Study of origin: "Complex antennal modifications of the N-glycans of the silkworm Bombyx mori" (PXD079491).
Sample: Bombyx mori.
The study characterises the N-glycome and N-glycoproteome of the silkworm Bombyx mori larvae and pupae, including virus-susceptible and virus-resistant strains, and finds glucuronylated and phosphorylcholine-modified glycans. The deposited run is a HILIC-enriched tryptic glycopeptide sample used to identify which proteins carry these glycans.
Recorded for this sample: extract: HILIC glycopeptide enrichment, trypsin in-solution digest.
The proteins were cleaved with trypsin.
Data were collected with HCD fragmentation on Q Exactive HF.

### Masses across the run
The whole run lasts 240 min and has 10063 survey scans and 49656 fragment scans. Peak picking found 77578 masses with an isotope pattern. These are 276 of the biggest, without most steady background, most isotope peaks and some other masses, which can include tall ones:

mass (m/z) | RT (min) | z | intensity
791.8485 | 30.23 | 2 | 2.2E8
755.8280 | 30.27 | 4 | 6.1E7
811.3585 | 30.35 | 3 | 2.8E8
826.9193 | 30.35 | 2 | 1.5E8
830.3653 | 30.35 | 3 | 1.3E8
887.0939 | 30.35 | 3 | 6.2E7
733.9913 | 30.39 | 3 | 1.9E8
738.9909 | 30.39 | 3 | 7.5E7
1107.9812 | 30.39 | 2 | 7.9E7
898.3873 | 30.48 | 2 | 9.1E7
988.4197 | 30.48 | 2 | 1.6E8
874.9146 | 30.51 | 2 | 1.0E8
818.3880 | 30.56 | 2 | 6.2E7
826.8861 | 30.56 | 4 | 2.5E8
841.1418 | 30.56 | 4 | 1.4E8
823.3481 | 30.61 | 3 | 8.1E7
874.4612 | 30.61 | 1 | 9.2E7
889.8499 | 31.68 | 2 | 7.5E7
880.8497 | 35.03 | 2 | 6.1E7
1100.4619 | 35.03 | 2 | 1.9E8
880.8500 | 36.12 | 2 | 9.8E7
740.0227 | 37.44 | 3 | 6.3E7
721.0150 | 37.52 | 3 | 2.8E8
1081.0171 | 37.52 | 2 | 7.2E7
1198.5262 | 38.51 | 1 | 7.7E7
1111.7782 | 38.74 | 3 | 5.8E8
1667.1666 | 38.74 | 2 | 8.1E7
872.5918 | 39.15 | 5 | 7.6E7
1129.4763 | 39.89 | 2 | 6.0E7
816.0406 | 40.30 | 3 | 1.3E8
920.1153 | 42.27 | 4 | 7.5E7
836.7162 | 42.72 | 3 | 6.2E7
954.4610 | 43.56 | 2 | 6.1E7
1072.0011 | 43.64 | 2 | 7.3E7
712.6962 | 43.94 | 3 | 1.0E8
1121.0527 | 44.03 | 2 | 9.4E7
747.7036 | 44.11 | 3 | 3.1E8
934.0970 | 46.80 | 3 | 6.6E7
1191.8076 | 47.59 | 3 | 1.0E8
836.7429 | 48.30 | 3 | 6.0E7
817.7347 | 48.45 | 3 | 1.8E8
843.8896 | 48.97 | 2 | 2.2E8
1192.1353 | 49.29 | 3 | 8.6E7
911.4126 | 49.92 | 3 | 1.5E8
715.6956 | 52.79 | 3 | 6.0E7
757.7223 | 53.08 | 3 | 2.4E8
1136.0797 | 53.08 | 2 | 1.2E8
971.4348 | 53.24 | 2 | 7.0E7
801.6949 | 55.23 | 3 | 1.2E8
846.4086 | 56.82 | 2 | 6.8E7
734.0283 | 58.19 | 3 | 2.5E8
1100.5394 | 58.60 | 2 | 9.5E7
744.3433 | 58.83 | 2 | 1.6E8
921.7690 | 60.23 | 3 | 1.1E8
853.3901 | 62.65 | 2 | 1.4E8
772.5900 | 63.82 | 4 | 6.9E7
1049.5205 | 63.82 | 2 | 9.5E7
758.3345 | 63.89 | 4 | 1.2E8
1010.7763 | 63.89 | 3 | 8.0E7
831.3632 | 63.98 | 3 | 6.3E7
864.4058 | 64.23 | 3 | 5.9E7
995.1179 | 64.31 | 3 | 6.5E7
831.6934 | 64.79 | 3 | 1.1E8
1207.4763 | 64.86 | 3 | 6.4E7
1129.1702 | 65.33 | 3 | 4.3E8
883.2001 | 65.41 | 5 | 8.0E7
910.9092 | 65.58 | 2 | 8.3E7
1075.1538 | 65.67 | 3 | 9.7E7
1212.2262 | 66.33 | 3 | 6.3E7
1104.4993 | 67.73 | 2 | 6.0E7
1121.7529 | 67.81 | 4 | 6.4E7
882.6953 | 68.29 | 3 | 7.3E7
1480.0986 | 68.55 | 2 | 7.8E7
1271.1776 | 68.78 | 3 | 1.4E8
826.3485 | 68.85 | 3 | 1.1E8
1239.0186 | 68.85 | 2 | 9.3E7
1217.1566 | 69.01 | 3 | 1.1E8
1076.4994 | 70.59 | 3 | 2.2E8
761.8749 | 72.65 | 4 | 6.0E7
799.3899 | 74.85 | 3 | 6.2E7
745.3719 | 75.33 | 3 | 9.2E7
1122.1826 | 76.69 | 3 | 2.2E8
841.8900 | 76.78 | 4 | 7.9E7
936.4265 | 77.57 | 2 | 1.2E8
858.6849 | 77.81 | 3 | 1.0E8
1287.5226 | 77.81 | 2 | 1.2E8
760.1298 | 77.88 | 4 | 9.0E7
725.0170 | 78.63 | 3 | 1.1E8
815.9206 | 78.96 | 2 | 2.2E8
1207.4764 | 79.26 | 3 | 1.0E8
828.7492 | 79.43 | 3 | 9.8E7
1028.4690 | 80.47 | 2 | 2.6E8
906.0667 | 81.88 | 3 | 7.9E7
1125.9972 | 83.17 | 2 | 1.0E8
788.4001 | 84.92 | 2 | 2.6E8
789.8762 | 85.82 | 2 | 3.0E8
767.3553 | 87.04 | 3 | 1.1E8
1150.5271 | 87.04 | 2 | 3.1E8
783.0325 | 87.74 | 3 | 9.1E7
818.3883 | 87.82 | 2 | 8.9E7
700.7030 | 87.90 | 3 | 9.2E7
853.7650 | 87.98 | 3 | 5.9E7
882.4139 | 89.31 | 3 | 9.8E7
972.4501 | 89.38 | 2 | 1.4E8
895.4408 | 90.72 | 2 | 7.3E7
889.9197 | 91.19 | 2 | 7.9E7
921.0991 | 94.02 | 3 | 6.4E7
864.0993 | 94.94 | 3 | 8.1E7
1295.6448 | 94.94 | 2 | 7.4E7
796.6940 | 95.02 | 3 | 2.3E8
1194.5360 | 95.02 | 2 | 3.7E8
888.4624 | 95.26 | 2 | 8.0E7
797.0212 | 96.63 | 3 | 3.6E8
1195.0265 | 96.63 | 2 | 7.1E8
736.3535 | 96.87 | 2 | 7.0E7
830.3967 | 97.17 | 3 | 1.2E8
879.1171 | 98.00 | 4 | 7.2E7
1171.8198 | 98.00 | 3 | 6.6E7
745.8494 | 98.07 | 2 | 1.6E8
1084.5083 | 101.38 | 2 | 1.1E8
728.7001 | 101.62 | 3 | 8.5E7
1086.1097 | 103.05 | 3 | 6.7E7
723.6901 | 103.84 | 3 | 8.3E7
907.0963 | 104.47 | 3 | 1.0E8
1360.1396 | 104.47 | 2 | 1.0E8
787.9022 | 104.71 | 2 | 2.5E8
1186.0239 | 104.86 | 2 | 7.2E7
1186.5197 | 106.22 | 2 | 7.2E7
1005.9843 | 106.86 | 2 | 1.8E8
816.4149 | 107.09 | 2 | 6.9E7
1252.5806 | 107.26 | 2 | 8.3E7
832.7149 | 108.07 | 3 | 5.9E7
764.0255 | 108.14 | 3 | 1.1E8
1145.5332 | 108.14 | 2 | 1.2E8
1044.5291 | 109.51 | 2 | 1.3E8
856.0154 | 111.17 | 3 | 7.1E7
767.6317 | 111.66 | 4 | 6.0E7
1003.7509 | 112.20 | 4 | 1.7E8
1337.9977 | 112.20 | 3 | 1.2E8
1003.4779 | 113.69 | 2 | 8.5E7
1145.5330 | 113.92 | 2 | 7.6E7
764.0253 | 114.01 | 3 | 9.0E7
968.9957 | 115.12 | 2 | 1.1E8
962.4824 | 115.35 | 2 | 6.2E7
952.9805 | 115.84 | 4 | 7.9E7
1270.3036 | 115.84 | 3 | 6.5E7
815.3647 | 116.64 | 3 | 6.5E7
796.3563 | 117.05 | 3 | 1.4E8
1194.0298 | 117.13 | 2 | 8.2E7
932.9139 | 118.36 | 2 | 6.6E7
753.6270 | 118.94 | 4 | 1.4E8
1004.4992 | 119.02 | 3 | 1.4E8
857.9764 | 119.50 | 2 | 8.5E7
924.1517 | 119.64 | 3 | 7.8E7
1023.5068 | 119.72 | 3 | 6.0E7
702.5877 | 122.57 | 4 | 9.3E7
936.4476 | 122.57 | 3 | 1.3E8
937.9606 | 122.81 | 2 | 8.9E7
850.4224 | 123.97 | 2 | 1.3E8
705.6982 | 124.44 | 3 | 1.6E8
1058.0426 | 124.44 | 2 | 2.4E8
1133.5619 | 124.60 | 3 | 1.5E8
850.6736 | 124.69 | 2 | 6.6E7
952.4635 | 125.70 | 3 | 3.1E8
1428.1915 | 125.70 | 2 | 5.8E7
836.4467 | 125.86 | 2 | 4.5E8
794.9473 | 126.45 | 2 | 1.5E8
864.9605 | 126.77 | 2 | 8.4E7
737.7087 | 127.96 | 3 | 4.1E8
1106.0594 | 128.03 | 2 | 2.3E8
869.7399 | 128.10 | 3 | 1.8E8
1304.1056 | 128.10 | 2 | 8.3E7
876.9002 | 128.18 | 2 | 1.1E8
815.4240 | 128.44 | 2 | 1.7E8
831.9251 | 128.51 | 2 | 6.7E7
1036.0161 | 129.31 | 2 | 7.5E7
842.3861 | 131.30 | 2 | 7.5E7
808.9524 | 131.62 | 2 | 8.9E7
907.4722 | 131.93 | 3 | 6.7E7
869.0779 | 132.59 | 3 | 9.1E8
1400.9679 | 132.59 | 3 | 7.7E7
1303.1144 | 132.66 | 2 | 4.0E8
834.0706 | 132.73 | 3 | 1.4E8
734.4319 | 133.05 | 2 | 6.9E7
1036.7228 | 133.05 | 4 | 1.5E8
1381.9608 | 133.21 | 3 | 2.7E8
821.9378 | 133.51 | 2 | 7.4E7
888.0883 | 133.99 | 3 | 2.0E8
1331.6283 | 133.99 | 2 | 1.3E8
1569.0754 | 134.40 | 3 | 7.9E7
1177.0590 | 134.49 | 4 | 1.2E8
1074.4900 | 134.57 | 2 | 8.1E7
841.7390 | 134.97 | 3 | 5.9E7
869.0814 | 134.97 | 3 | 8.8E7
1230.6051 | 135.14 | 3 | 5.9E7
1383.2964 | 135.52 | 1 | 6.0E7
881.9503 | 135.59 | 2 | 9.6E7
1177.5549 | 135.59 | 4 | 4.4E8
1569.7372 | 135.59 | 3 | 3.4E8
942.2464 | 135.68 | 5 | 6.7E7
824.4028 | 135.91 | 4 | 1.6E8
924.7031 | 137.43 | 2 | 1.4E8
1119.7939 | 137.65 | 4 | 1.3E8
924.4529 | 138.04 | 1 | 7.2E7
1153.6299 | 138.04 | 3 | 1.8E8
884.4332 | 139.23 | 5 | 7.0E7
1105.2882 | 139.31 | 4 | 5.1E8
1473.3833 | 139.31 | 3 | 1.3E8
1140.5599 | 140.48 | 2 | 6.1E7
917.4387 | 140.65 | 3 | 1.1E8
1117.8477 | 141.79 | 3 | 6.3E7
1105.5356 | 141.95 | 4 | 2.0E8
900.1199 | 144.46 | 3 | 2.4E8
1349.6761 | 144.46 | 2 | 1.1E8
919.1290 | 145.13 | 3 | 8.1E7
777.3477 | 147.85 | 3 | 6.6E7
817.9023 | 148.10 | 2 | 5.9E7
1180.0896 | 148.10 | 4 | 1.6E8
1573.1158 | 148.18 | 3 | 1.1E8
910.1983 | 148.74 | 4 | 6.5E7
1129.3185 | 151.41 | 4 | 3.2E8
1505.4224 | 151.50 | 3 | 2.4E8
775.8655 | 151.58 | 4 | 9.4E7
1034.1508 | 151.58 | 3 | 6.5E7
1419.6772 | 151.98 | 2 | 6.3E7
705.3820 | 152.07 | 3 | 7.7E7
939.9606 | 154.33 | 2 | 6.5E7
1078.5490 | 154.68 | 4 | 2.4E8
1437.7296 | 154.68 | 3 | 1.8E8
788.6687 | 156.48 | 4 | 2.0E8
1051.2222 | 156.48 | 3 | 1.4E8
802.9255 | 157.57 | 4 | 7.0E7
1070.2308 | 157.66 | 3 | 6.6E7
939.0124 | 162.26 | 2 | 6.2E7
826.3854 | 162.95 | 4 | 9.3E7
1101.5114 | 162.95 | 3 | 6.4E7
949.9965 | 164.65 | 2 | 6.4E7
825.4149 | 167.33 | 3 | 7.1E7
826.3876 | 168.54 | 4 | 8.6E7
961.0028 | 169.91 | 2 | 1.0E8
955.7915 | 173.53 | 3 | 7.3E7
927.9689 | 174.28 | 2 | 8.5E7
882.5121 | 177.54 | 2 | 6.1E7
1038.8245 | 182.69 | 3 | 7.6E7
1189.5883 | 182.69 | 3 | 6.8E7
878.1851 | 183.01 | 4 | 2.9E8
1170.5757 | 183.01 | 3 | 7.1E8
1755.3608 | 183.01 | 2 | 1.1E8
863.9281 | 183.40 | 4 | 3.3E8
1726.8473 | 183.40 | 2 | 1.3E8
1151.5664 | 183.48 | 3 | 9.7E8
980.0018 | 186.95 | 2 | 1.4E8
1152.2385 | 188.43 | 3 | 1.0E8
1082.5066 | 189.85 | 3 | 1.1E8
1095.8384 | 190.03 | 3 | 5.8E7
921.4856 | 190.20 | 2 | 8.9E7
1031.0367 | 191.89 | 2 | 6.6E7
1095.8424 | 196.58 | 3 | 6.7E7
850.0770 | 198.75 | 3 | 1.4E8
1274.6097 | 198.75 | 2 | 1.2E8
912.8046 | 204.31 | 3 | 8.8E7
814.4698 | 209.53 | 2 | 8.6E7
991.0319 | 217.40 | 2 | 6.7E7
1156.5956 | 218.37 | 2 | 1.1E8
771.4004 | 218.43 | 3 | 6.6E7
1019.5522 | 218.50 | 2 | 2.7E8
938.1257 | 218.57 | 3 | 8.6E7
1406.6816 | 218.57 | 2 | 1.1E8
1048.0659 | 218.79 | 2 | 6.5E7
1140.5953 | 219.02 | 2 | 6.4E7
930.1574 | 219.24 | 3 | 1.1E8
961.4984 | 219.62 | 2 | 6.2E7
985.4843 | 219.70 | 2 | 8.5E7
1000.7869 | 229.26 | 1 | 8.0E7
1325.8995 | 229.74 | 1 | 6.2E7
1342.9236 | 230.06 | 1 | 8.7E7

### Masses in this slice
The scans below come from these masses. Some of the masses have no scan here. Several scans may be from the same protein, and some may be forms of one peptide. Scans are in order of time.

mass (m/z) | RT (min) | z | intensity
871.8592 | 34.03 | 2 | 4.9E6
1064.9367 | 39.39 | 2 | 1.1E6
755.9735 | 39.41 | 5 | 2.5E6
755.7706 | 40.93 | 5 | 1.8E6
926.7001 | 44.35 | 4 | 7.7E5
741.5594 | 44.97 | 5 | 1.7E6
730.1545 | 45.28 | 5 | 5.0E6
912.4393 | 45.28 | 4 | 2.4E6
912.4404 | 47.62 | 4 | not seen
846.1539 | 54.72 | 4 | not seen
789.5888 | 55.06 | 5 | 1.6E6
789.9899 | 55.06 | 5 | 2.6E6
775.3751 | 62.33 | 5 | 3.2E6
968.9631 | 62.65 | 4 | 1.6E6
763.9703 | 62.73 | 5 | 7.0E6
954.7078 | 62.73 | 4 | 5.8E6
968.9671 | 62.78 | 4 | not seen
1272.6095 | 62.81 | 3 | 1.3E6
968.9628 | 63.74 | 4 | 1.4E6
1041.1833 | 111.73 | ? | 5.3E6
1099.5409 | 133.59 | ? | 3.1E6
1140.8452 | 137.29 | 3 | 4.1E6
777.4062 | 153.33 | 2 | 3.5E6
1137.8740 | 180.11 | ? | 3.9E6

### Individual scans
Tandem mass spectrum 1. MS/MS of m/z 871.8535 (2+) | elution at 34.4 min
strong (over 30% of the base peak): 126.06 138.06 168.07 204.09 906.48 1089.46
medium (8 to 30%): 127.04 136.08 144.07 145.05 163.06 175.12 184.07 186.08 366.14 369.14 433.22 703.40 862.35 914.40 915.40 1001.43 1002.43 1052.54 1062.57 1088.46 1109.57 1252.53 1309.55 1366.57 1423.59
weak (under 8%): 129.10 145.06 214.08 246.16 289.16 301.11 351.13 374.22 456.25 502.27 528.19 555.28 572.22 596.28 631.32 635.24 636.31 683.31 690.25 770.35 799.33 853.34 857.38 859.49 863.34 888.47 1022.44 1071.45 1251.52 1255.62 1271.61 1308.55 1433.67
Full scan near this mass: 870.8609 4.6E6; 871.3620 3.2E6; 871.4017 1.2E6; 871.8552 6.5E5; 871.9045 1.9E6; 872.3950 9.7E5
Suggested sequence: unassigned
Seems to contain ions of: GSSSGGGYSSGSSSYGSGGR, 2+, precursor 870.86. Ions: 145.06 is b2, 175.12 is y1, 289.16 is y3, 433.22 is y5, 596.28 is y6, 683.31 is y7, 770.35 is y8, 857.38 is y9, 914.40 is y10, 1001.43 is y11, 1088.46 is y12, 1251.52 is y13, 1308.55 is y14

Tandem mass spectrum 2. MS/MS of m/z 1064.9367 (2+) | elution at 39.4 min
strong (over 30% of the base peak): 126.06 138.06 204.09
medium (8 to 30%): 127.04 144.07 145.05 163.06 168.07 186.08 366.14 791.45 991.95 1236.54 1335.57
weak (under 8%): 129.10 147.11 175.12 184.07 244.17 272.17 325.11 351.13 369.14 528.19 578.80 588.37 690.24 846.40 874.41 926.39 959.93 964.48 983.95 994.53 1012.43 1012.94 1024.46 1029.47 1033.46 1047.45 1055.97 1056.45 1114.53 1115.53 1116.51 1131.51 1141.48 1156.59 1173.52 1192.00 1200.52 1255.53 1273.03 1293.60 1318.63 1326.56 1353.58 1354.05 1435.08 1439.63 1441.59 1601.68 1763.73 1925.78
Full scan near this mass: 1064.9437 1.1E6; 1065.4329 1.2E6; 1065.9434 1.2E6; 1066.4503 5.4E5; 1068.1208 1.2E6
Suggested sequence: EEGDSGIDANSQGSC(+57.02)SSSDVK, probability 0.90
Peak labels: 1441.59 is y14, 926.39 is y9, 1141.48 is y11, 1326.56 is y13, 129.10 is y1-H2O, 1255.53 is y12, 147.11 is y1

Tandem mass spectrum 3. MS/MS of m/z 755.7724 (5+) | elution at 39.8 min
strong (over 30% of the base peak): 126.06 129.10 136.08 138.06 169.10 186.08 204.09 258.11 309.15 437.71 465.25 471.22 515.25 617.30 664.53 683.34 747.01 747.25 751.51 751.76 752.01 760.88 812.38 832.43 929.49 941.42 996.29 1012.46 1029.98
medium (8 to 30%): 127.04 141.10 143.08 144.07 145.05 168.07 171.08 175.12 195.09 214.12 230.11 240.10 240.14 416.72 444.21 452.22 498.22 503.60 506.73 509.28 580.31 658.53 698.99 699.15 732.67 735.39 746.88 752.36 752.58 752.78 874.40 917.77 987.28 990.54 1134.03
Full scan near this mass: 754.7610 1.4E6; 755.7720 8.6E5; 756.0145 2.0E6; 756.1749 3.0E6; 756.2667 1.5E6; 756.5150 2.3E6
Suggested sequence: KKGEEEGVGGVGANHAPPDDNHAPPAADKPPPEPQHK, probability 0.90
Peak labels: 129.10 is b2 2+, 465.25 is y8 2+, 929.49 is y8, 1029.98 is b21 2+, 832.43 is y7, 258.11 is internal AAD, 760.88 is b16 2+, 683.34 is b6-H2O, 752.36 is y21 3+, 580.31 is internal PPAADK, 1134.03 is b23 2+, 503.60 is y14 3+, 732.67 is b22 3+, 240.14 is internal PAA, 735.39 is y6, 214.12 is internal GVG, 509.28 is y4, 444.21 is internal KGEE, 452.22 is internal PEPQ, 416.72 is y7 2+

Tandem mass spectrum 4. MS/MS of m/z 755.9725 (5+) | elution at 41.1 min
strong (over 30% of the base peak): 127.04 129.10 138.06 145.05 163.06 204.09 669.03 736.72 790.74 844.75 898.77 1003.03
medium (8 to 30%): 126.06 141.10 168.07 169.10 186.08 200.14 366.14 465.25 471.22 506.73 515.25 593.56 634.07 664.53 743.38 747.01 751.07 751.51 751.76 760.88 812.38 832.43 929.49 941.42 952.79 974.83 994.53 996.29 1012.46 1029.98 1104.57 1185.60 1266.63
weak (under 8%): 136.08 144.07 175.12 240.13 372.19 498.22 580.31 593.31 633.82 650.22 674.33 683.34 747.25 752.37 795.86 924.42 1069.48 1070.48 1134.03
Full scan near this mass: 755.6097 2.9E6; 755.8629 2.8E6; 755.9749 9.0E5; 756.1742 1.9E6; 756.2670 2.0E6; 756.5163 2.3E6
Suggested sequence: KKGEEEGVGGVGANHAPPDDNHAPPAADKPPPEPQHK isolated at M+1, probability 0.55; or KKGEEEGVGGVGANHAPPDDN(+0.98)HAPPAADKPPPEPQHK, probability 0.05
Peak labels under the best match: 129.10 is b2 2+, 465.25 is y8 2+, 832.43 is y7, 929.49 is y8, 1029.98 is b21 2+, 760.88 is b16 2+, 752.37 is y21 3+, 1134.03 is b23 2+, 683.34 is b6-H2O

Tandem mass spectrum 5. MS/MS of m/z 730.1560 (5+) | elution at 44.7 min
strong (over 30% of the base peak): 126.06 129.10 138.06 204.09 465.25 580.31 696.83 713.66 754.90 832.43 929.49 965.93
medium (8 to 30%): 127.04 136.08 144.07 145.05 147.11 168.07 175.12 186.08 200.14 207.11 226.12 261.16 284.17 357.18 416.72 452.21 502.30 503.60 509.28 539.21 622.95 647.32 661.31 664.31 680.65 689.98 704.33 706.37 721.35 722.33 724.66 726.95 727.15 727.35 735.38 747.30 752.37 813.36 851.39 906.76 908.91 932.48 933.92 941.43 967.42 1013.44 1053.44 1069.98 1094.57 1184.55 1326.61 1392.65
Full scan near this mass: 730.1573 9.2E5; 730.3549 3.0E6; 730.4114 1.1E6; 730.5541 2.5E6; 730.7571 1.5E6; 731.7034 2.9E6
Relative to scan 3, the neutral mass is about 128.08 Da lighter. The peaks in common include that scan's y4, y6, y7, y7 2+, y8, y8 2+, y14 3+ and y21 3+. Shifted by that mass, divided by the ion's charge: scan 3's b16 2+ to 696.83 (b15 2+ here), b21 2+ to 965.93 (b20 2+ here), b22 3+ to 689.98 (b21 3+ here), b23 2+ to 1069.98 (b22 2+ here).
Suggested sequence: KGEEEGVGGVGANHAPPDDNHAPPAADKPPPEPQHK, probability 0.90
Peak labels: 129.10 is y1-H2O, 754.90 is y14 2+, 465.25 is y8 2+, 832.43 is y7, 929.49 is y8, 965.93 is b20 2+, 713.66 is b22 3+, 580.31 is internal PPAADK, 696.83 is b15 2+, 735.38 is y6, 752.37 is y21 3+, 661.31 is b14 2+, 503.60 is y14 3+, 509.28 is y4, 1392.65 is b15, 416.72 is y7 2+, 1069.98 is b22 2+, 1184.55 is b13, 452.21 is internal PEPQ, 147.11 is y1, 689.98 is b21 3+, 226.12 is internal PQ, 706.37 is y13 2+, 908.91 is b19 2+, 851.39 is b18 2+, 906.76 is b28 3+, 284.17 is y2, 539.21 is internal PPDDN

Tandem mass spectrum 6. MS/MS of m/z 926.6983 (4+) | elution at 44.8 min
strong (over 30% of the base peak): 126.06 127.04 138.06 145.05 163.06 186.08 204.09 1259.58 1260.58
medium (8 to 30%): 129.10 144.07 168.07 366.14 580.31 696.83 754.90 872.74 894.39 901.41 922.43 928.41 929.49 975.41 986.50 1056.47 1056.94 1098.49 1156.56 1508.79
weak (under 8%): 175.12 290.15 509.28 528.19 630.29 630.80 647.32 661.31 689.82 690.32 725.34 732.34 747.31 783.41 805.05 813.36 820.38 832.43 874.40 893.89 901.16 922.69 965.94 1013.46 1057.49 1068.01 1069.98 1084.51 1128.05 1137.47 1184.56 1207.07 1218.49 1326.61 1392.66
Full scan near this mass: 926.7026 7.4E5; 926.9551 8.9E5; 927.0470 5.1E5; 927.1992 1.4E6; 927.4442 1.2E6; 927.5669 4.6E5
Suggested sequence: KGEEEGVGGVGANHAPPDDNH(+57.02)APPAADKPPPEPQHK, probability 0.30
Peak labels: 754.90 is y14 2+, 929.49 is y8, 129.10 is y1-H2O, 1156.56 is y21 2+, 1098.49 is b22 2+, 696.83 is b15 2+, 1508.79 is y14, 922.43 is precursor-NH3 4+, 661.31 is b14 2+, 1184.56 is b13, 1392.66 is b15, 922.69 is precursor-NH3 4+ 13C, 509.28 is y4, 832.43 is y7, 965.94 is b20 2+

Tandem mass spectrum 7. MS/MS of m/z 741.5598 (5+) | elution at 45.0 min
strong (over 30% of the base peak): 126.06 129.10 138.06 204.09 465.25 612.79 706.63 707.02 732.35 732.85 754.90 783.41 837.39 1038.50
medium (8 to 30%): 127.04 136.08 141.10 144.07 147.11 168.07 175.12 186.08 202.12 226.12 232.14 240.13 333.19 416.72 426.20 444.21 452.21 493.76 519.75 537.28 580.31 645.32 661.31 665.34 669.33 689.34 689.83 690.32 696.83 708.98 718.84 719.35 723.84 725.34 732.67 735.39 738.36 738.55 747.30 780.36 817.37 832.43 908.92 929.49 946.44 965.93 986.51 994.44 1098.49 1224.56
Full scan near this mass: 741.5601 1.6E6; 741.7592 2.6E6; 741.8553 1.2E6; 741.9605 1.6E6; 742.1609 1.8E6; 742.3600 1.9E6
Suggested sequence: KGEEEGVGGVGANHAPPDDNH(+57.02)APPAADKPPPEPQHK, probability 0.35
Peak labels: 129.10 is y1-H2O, 754.90 is y14 2+, 465.25 is y8 2+, 832.43 is y7, 929.49 is y8, 580.31 is internal PPAADK, 240.13 is internal PAA, 452.21 is internal PEPQ, 147.11 is y1, 965.93 is b20 2+, 696.83 is b15 2+, 661.31 is b14 2+, 1098.49 is b22 2+, 732.67 is b22 3+, 444.21 is b4, 735.39 is y6, 708.98 is b21 3+, 416.72 is y7 2+, 908.92 is b19 2+, 426.20 is b4-H2O

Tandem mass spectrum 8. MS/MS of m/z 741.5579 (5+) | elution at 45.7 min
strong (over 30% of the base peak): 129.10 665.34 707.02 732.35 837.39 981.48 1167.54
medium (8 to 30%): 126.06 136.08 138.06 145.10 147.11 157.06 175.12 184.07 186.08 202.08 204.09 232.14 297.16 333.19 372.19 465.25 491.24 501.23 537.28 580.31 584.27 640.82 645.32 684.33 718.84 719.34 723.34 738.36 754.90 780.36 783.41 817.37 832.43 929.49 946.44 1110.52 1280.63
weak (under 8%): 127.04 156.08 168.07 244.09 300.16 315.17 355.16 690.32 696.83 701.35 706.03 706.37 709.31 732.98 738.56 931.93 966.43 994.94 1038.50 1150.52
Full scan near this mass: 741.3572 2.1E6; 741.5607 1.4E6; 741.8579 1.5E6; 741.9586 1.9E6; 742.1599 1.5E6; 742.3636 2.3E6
Suggested sequence: unassigned

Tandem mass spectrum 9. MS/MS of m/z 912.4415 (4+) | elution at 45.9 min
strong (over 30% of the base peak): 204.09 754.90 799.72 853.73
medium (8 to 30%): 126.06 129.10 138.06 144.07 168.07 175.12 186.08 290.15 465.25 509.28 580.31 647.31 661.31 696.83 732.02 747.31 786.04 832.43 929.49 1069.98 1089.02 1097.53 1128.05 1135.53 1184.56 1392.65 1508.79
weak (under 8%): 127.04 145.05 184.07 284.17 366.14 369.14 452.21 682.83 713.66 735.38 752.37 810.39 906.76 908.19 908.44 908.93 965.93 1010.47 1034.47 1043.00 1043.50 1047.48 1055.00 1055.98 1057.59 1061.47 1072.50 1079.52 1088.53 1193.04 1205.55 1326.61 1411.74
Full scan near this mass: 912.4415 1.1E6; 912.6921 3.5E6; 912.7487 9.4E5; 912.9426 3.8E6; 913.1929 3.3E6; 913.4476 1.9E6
The same neutral mass as scan 5, in a different charge state. Recurring here: that scan's y2, y4, y6, y7, y8, y8 2+, y14 2+ and y21 3+.
Suggested sequence: KGEEEGVGGVGANHAPPDDNHAPPAADKPPPEPQHK, probability 0.90
Peak labels: 754.90 is y14 2+, 1128.05 is y21 2+, 929.49 is y8, 696.83 is b15 2+, 1069.98 is b22 2+, 661.31 is b14 2+, 1508.79 is y14, 1392.65 is b15, 129.10 is y1-H2O, 1184.56 is b13, 465.25 is y8 2+, 580.31 is internal PPAADK, 509.28 is y4, 832.43 is y7, 908.44 is precursor-NH3 4+ 13C, 965.93 is b20 2+, 908.19 is precursor-NH3 4+, 1079.52 is y20 2+, 1034.47 is b21 2+, 752.37 is y21 3+, 284.17 is y2, 1411.74 is y13, 452.21 is internal PEPQ, 906.76 is b28 3+, 713.66 is b22 3+, 1061.47 is b22-NH3 2+, 735.38 is y6

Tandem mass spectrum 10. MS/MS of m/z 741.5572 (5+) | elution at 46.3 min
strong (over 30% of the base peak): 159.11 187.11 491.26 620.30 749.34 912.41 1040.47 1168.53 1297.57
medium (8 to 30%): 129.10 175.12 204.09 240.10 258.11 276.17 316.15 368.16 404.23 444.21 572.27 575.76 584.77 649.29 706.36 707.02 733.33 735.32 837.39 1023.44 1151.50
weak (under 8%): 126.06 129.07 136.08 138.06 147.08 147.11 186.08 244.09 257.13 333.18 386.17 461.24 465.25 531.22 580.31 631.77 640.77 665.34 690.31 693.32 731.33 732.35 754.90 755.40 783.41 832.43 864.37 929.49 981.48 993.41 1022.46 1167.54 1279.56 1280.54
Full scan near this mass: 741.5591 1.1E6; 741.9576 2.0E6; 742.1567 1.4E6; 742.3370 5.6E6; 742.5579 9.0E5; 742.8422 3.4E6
Suggested sequence: KGEEEGVGGVGANH(+57.02)APPDDNHAPPAADKPPPEPQHK, probability 0.15; or KGEEEGVGGVGANHAPPDDNH(+57.02)APPAADKPPPEPQHK, probability 0.15
Peak labels under the best match: 129.10 is y1-H2O, 444.21 is b4, 706.36 is y13 2+, 755.40 is y14 2+ 13C, 754.90 is y14 2+, 465.25 is y8 2+, 832.43 is y7, 929.49 is y8, 147.11 is y1

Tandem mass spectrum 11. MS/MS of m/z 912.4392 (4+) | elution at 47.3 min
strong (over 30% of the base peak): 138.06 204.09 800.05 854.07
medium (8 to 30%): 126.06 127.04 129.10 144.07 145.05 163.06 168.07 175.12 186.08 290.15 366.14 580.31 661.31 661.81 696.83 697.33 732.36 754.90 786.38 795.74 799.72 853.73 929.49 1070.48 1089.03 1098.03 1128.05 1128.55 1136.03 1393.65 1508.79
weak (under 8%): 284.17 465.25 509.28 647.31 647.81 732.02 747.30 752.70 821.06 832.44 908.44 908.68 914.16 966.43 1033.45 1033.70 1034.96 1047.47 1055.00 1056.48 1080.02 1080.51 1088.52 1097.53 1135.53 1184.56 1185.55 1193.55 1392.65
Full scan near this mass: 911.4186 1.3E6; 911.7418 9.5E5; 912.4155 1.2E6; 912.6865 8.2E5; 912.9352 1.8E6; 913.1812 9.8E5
Same precursor as scan 9. Recurring here: that scan's y2, y4, y7, y8, y8 2+, y14, y14 2+ and y21 2+.
Suggested sequence: KGEEEGVGGVGANHAPPDDNHAPPAADKPPPEPQHK, probability 0.90
Peak labels: 754.90 is y14 2+, 929.49 is y8, 1128.55 is y21 2+ 13C, 129.10 is y1-H2O, 697.33 is b15 2+ 13C, 1128.05 is y21 2+, 661.81 is b14 2+ 13C, 1508.79 is y14, 661.31 is b14 2+, 696.83 is b15 2+, 1393.65 is b15 13C, 465.25 is y8 2+, 832.44 is y7, 1392.65 is b15, 509.28 is y4, 1185.55 is b13 13C, 1184.56 is b13, 284.17 is y2, 1193.55 is b25-H2O 2+

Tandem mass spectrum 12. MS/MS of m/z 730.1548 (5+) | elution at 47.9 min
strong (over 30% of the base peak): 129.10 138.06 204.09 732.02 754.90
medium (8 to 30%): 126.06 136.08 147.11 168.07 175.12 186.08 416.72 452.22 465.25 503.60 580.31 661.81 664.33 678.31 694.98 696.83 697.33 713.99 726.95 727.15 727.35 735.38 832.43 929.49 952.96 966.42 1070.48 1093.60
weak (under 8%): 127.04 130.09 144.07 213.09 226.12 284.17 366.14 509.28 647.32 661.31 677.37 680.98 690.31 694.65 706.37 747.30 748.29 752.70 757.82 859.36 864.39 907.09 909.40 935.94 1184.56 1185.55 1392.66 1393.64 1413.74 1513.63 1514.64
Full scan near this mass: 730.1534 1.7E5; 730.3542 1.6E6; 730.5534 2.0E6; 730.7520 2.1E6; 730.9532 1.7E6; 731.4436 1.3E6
The same neutral mass as scan 9, at another charge, but 2 min later. Recurring here: scan 9's b15 2+, y2, y4, y6, y7, y8, y8 2+ and y14 2+.
Suggested sequence: KGEEEGVGGVGANHAPPDDNHAPPAADKPPPEPQHK, probability 0.90
Peak labels: 129.10 is y1-H2O, 754.90 is y14 2+, 465.25 is y8 2+, 929.49 is y8, 832.43 is y7, 580.31 is internal PPAADK, 503.60 is y14 3+, 416.72 is y7 2+, 735.38 is y6, 697.33 is b15 2+ 13C, 661.81 is b14 2+ 13C, 452.22 is internal PEPQ, 147.11 is y1, 696.83 is b15 2+, 661.31 is b14 2+, 509.28 is y4, 130.09 is y1-NH3, 706.37 is y13 2+, 1185.55 is b13 13C, 1392.66 is b15, 1184.56 is b13, 284.17 is y2

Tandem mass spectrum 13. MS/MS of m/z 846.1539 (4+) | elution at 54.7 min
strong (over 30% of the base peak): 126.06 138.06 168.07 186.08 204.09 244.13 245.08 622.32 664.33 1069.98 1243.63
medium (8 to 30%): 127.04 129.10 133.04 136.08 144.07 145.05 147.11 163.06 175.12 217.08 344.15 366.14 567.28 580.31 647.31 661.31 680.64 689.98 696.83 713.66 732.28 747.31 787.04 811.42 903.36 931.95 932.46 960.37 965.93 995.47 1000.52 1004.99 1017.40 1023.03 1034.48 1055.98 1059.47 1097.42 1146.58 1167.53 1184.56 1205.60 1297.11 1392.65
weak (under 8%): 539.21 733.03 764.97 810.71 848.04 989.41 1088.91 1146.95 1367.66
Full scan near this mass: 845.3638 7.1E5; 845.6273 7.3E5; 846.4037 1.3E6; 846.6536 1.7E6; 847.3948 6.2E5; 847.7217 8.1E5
Against scan 11, the neutral mass is about 265.14 Da lighter. Shared peaks include that scan's b13, b14 2+, b15 and b15 2+. Moved by the same mass, divided by the ion's charge: scan 11's y8 to 664.33 (y6 here), y14 to 1243.63 (y12 here), y14 2+ to 622.32 (y12 2+ here), y21 2+ to 995.47 (y19 2+ here).
Suggested sequence: KGEEEGVGGVGANHAPPDDNHAPPAADKPPPEPQ, probability 0.90
Peak labels: 622.32 is y12 2+, 1243.63 is y12, 244.13 is y2, 664.33 is y6, 1069.98 is b22 2+, 965.93 is b20 2+, 713.66 is b22 3+, 696.83 is b15 2+, 661.31 is b14 2+, 1392.65 is b15, 995.47 is y19 2+, 1146.58 is y11, 1184.56 is b13, 689.98 is b21 3+, 567.28 is y5, 1167.53 is b13-NH3, 580.31 is internal PPAADK, 539.21 is internal PPDDN, 1367.66 is y28-H2O 2+

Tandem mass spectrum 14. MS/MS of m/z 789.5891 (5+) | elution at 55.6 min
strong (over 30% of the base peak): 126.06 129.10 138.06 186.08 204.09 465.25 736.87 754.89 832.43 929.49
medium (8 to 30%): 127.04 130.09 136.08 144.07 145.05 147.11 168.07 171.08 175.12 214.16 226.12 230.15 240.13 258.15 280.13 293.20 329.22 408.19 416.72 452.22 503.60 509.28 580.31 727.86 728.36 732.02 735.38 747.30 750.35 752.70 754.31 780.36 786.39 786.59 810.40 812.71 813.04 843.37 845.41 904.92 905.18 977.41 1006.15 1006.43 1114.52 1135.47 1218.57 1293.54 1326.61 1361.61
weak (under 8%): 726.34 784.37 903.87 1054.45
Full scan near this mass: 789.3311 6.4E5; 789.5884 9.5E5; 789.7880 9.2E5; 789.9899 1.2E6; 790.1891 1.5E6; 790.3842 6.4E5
Suggested sequence: KSIPGEEEGVGGVGANHAPPDDNHAPPAADKPPPEPQHK, probability 0.60
Peak labels: 754.89 is y14 2+, 129.10 is y1-H2O, 465.25 is y8 2+, 929.49 is y8, 832.43 is y7, 813.04 is b25 3+ 13C, 580.31 is internal PPAADK, 1114.52 is b23 2+, 735.38 is y6, 147.11 is y1, 329.22 is b3, 503.60 is y14 3+, 845.41 is b18 2+, 509.28 is y4, 416.72 is y7 2+, 812.71 is b25 3+, 240.13 is internal PAA, 1218.57 is b25 2+, 452.22 is internal PEPQ, 130.09 is y1-NH3

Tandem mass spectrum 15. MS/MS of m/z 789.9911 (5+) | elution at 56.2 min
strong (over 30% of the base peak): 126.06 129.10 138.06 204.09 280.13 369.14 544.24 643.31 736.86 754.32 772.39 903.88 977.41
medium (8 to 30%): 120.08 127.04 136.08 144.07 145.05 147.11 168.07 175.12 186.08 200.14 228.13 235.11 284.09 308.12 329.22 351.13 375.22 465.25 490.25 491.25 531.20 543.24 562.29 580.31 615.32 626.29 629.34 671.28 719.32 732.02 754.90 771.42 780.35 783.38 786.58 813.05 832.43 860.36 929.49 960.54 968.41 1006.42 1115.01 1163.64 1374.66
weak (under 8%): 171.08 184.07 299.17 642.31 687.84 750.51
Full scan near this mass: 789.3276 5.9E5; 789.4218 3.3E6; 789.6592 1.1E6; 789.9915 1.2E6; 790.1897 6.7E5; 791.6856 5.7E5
Suggested sequence: KSIPGEEEGVGGVGANHAPPDDNHAPPAADKPPPEPQHK isolated at M+2, probability 0.30; or KSIPGEEEGVGGVGAN(+0.98)HAPPDDNHAPPAADKPPPEPQHK isolated at M+1, probability 0.15; or KSIPGEEEGVGGVGANHAPPDDN(+0.98)HAPPAADKPPPEPQHK isolated at M+1, probability 0.15
Peak labels under the best match: 129.10 is y1-H2O, 754.90 is y14 2+, 465.25 is y8 2+, 929.49 is y8, 147.11 is y1, 832.43 is y7, 329.22 is b3

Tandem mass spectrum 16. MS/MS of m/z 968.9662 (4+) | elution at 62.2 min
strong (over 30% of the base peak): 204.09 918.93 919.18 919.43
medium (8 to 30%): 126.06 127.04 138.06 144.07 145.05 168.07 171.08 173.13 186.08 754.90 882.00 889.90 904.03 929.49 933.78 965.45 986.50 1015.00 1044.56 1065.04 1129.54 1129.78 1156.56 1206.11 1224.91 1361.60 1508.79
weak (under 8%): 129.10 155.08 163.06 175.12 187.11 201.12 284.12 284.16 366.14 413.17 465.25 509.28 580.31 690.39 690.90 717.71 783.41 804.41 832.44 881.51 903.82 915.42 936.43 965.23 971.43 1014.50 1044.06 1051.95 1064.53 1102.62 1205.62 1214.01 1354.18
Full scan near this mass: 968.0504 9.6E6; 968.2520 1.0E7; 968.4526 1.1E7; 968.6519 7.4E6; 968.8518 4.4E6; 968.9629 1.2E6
Suggested sequence: not identified

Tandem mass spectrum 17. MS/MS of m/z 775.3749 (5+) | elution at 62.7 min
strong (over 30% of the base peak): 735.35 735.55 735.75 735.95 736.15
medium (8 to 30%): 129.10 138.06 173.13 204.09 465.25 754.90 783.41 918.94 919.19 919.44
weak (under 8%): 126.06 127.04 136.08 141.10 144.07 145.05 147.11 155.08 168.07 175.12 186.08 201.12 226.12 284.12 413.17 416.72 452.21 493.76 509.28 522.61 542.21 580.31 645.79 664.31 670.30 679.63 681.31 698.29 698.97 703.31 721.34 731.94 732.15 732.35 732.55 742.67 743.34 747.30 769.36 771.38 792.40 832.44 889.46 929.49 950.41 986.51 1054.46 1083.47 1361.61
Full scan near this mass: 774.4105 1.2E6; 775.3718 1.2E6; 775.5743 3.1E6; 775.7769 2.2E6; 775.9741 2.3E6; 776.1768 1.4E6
Suggested sequence: unidentified

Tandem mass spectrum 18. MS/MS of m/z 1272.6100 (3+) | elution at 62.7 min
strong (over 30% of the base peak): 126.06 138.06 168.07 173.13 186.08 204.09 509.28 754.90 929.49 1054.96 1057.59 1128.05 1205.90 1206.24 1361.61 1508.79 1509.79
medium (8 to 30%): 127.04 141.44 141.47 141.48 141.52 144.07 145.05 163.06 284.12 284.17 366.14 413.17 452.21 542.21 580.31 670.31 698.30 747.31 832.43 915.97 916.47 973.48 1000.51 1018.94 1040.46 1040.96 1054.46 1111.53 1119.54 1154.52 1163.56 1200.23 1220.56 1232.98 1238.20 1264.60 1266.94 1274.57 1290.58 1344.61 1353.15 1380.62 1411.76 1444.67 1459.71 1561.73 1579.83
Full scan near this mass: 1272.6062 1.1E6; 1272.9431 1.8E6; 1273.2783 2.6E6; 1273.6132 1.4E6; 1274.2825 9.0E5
Suggested sequence: SIPGEEEGVGGVGANHAPPDDNHAPPAADKPPPEPQHK, probability 0.90
Peak labels: 1206.24 is y36 3+ 13C, 1509.79 is y14 13C, 1508.79 is y14, 929.49 is y8, 754.90 is y14 2+, 173.13 is a2, 1128.05 is y21 2+, 509.28 is y4, 1057.59 is y9, 1205.90 is y36 3+, 1561.73 is b17, 1266.94 is precursor-NH3 3+, 413.17 is internal PGEE, 580.31 is internal PPAADK, 916.47 is y17 2+ 13C, 832.43 is y7, 284.12 is internal PGE, 284.17 is y2, 915.97 is y17 2+, 1119.54 is y21-NH3 2+, 1154.52 is b24 2+, 542.21 is internal PGEEE, 1459.71 is y29 2+, 452.21 is internal PEPQ, 1579.83 is y15, 1353.15 is y26 2+, 1163.56 is y22 2+, 1111.53 is b12, 973.48 is y18 2+

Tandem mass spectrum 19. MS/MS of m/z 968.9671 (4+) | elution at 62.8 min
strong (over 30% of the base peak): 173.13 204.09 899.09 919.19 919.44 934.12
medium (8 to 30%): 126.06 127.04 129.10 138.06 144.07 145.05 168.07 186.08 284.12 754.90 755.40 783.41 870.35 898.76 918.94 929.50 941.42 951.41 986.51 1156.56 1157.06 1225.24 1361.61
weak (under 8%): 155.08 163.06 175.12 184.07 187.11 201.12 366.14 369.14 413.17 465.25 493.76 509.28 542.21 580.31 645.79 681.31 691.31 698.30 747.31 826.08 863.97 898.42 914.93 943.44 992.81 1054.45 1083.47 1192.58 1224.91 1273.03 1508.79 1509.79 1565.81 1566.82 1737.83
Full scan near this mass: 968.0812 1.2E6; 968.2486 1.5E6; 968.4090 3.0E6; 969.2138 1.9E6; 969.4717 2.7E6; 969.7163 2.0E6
Suggested sequence: none found

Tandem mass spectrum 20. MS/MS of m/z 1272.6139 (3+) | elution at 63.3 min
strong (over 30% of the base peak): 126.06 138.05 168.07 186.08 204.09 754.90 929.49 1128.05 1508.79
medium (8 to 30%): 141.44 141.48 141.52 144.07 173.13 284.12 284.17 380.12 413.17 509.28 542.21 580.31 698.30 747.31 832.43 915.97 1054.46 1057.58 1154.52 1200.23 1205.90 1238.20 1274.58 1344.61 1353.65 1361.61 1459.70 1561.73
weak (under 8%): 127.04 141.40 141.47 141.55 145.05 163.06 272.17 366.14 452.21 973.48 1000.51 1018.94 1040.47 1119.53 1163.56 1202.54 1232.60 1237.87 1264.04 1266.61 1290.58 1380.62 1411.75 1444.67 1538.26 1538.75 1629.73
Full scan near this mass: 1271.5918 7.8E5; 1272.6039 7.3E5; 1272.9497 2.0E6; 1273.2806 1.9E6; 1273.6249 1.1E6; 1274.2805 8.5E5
Same precursor as scan 18. Recurring here: scan 18's y14, y14 2+, y17 2+, y18 2+, y21 2+, y22 2+, y29 2+ and y36 3+.
Suggested sequence: SIPGEEEGVGGVGANHAPPDDNHAPPAADKPPPEPQHK, probability 0.90
Peak labels: 1508.79 is y14, 929.49 is y8, 754.90 is y14 2+, 1128.05 is y21 2+, 173.13 is a2, 1205.90 is y36 3+, 509.28 is y4, 1057.58 is y9, 1561.73 is b17, 580.31 is internal PPAADK, 284.12 is internal PGE, 832.43 is y7, 284.17 is y2, 413.17 is internal PGEE, 1154.52 is b24 2+, 915.97 is y17 2+, 542.21 is internal PGEEE, 1459.70 is y29 2+, 1119.53 is y21-NH3 2+, 1163.56 is y22 2+, 973.48 is y18 2+, 452.21 is internal PEPQ, 1266.61 is precursor-H2O 3+

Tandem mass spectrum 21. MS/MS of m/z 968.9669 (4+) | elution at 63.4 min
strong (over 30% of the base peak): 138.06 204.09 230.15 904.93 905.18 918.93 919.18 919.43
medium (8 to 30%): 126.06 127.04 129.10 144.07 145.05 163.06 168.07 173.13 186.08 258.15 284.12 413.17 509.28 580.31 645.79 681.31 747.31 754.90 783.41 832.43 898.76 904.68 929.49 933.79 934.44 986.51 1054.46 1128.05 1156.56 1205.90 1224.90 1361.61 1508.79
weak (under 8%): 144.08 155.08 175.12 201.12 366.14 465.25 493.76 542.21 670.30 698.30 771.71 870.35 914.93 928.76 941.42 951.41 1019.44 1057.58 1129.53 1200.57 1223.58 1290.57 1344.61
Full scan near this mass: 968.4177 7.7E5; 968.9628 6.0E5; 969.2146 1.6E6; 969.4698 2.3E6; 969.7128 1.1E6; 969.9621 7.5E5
Suggested sequence: (+57.02)-SIPGEEEGVGGVGANHAPPDDNHAPPAADKPPPEPQHK, probability 0.30
Peak labels: 230.15 is a2, 905.18 is y36 4+ 13C2, 904.93 is y36 4+ 13C, 1205.90 is y36 3+, 754.90 is y14 2+, 929.49 is y8, 904.68 is y36 4+, 1508.79 is y14, 258.15 is b2, 1128.05 is y21 2+, 284.12 is internal PGE, 580.31 is internal PPAADK, 129.10 is y1-H2O, 413.17 is internal PGEE, 509.28 is y4, 832.43 is y7, 465.25 is y8 2+, 1223.58 is y23-NH3 2+, 542.21 is internal PGEEE, 670.30 is b6, 1057.58 is y9

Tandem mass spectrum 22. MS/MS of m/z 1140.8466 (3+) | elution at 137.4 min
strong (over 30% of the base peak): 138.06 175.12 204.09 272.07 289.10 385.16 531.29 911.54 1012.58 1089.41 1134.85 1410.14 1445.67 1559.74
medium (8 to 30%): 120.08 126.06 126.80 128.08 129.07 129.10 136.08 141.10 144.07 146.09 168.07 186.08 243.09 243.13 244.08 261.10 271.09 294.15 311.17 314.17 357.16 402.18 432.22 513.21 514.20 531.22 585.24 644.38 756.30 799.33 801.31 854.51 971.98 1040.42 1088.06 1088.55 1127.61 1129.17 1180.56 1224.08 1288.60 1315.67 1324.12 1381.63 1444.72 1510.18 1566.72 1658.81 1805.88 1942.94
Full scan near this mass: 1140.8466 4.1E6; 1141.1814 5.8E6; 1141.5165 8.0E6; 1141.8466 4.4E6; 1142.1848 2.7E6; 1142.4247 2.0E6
Suggested sequence: QC(+57.02)LEAGDAESGC(+57.02)TVHFVDEGMDTGPIIVQER, probability 0.99
Peak labels: 1134.85 is precursor-H2O 3+, 272.07 is b2-NH3, 1012.58 is y9, 289.10 is b2, 385.16 is b3-NH3, 1445.67 is y27 2+, 1410.14 is y26 2+, 175.12 is y1, 911.54 is y8, 1559.74 is y14, 531.29 is y4, 243.13 is internal LE, 1315.67 is y12, 514.20 is b4-NH3, 129.07 is internal AG, 1444.72 is y13, 1127.61 is y10, 854.51 is y7, 1324.12 is y24 2+, 432.22 is y3, 1658.81 is y15, 1224.08 is y22 2+, 402.18 is b3, 644.38 is y5, 1805.88 is y16, 971.98 is y17 2+, 120.08 is imm F, 1510.18 is y28 2+, 513.21 is b4-H2O, 271.09 is b2-H2O, 1566.72 is y29 2+, 1942.94 is y17, 585.24 is b5-NH3, 531.22 is b4, 1288.60 is y23 2+, 799.33 is b15-H2O 2+, 1180.56 is y21 2+, 261.10 is a2, 314.17 is internal LEA, 756.30 is b7-H2O, 1381.63 is y25 2+

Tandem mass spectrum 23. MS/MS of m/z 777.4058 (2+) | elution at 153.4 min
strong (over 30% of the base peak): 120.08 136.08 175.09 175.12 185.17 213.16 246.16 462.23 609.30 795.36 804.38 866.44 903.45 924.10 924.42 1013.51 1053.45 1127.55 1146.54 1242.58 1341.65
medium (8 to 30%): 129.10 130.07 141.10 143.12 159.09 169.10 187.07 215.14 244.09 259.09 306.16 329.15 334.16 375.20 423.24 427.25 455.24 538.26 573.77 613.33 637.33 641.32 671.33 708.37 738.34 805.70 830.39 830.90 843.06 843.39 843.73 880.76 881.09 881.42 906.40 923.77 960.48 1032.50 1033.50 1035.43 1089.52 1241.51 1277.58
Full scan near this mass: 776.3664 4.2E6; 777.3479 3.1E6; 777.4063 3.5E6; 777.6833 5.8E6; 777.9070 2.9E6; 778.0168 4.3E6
Suggested sequence: VLVDNFASAVDFTR, probability 0.99
Peak labels: 866.44 is y8, 120.08 is imm F, 213.16 is b2, 185.17 is a2, 1242.58 is y11, 1341.65 is y12, 175.12 is y1, 1013.51 is y9, 1127.55 is y10, 423.24 is y3, 708.37 is y6, 538.26 is y4, 637.33 is y5, 329.15 is internal VDN, 427.25 is b4
Looks chimeric with: AFVHWYVGEGMEEGEFSEAR, 3+, precursor 777.34. Ions: 246.16 is y2, 375.20 is y3, 455.24 is b4, 462.23 is y4, 609.30 is y5, 641.32 is b5, 738.34 is y6, 795.36 is y7, 804.38 is b6, 903.45 is b7, 960.48 is b8, 1053.45 is y9, 1089.52 is b9, 1146.54 is b10, 1241.51 is y11, 1277.58 is b11

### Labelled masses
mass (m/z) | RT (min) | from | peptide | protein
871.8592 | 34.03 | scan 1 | unlabelled | -
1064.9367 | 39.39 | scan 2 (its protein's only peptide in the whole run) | EEGDSGIDANSQGSC(+57.02)SSSDVK | K Homology domain-containing protein (A0A8R2QSB2) (rests on one peptide)
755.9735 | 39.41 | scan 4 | KKGEEEGVGGVGANHAPPDDNHAPPAADKPPPEPQHK isolated at M+1 (uncertain) | a variant or close relative of Calcium-transporting ATPase (A0A8R2MAT0), if the peptide is right
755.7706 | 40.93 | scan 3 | KKGEEEGVGGVGANHAPPDDNHAPPAADKPPPEPQHK | a variant or close relative of Calcium-transporting ATPase (A0A8R2MAT0)
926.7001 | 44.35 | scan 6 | KGEEEGVGGVGANHAPPDDNH(+57.02)APPAADKPPPEPQHK (only a guess) | a variant or close relative of Calcium-transporting ATPase (A0A8R2MAT0), if the peptide is right
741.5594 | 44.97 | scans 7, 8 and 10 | KGEEEGVGGVGANHAPPDDNH(+57.02)APPAADKPPPEPQHK (only a guess) | a variant or close relative of Calcium-transporting ATPase (A0A8R2MAT0), if the peptide is right
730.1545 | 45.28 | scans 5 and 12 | KGEEEGVGGVGANHAPPDDNHAPPAADKPPPEPQHK | a variant or close relative of Calcium-transporting ATPase (A0A8R2MAT0)
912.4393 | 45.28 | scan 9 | KGEEEGVGGVGANHAPPDDNHAPPAADKPPPEPQHK | a variant or close relative of Calcium-transporting ATPase (A0A8R2MAT0)
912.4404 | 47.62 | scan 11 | KGEEEGVGGVGANHAPPDDNHAPPAADKPPPEPQHK | a variant or close relative of Calcium-transporting ATPase (A0A8R2MAT0)
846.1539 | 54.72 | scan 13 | KGEEEGVGGVGANHAPPDDNHAPPAADKPPPEPQ | a variant or close relative of Calcium-transporting ATPase (A0A8R2MAT0)
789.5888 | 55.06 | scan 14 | KSIPGEEEGVGGVGANHAPPDDNHAPPAADKPPPEPQHK (uncertain) | Calcium-transporting ATPase (A0A8R2MAT0), if the peptide is right
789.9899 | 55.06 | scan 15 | KSIPGEEEGVGGVGANHAPPDDNHAPPAADKPPPEPQHK isolated at M+2 (only a guess) | Calcium-transporting ATPase (A0A8R2MAT0), if the peptide is right
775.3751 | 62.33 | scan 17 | unlabelled | -
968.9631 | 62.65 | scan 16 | unlabelled | -
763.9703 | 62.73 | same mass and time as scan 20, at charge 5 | SIPGEEEGVGGVGANHAPPDDNHAPPAADKPPPEPQHK | Calcium-transporting ATPase (A0A8R2MAT0)
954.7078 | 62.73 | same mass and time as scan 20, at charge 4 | SIPGEEEGVGGVGANHAPPDDNHAPPAADKPPPEPQHK | Calcium-transporting ATPase (A0A8R2MAT0)
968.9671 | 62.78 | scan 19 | unlabelled | -
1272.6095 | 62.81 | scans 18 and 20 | SIPGEEEGVGGVGANHAPPDDNHAPPAADKPPPEPQHK | Calcium-transporting ATPase (A0A8R2MAT0)
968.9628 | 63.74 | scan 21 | (+57.02)-SIPGEEEGVGGVGANHAPPDDNHAPPAADKPPPEPQHK (only a guess) | Calcium-transporting ATPase (A0A8R2MAT0), if the peptide is right
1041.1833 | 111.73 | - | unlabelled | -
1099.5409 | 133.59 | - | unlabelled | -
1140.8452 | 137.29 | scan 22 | QC(+57.02)LEAGDAESGC(+57.02)TVHFVDEGMDTGPIIVQER | Trifunctional purine biosynthetic protein adenosine-3 (A0A8R1WJ54)
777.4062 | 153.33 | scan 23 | VLVDNFASAVDFTR | Trifunctional purine biosynthetic protein adenosine-3 (A0A8R1WJ54)
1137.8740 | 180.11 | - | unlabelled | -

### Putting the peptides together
- Scans 3, 5, 9, 11, 12, 13, 18 and 20: 4 peptides of Calcium-transporting ATPase (A0A8R2MAT0) or of its close relatives. Scans 4, 6, 7, 10, 14, 15 and 21 may belong here too.
- Scans 22 and 23: 2 peptides of Trifunctional purine biosynthetic protein adenosine-3 (A0A8R1WJ54). These scans cover residues 1141-1154 and 1286-1316 of its 1364 residues.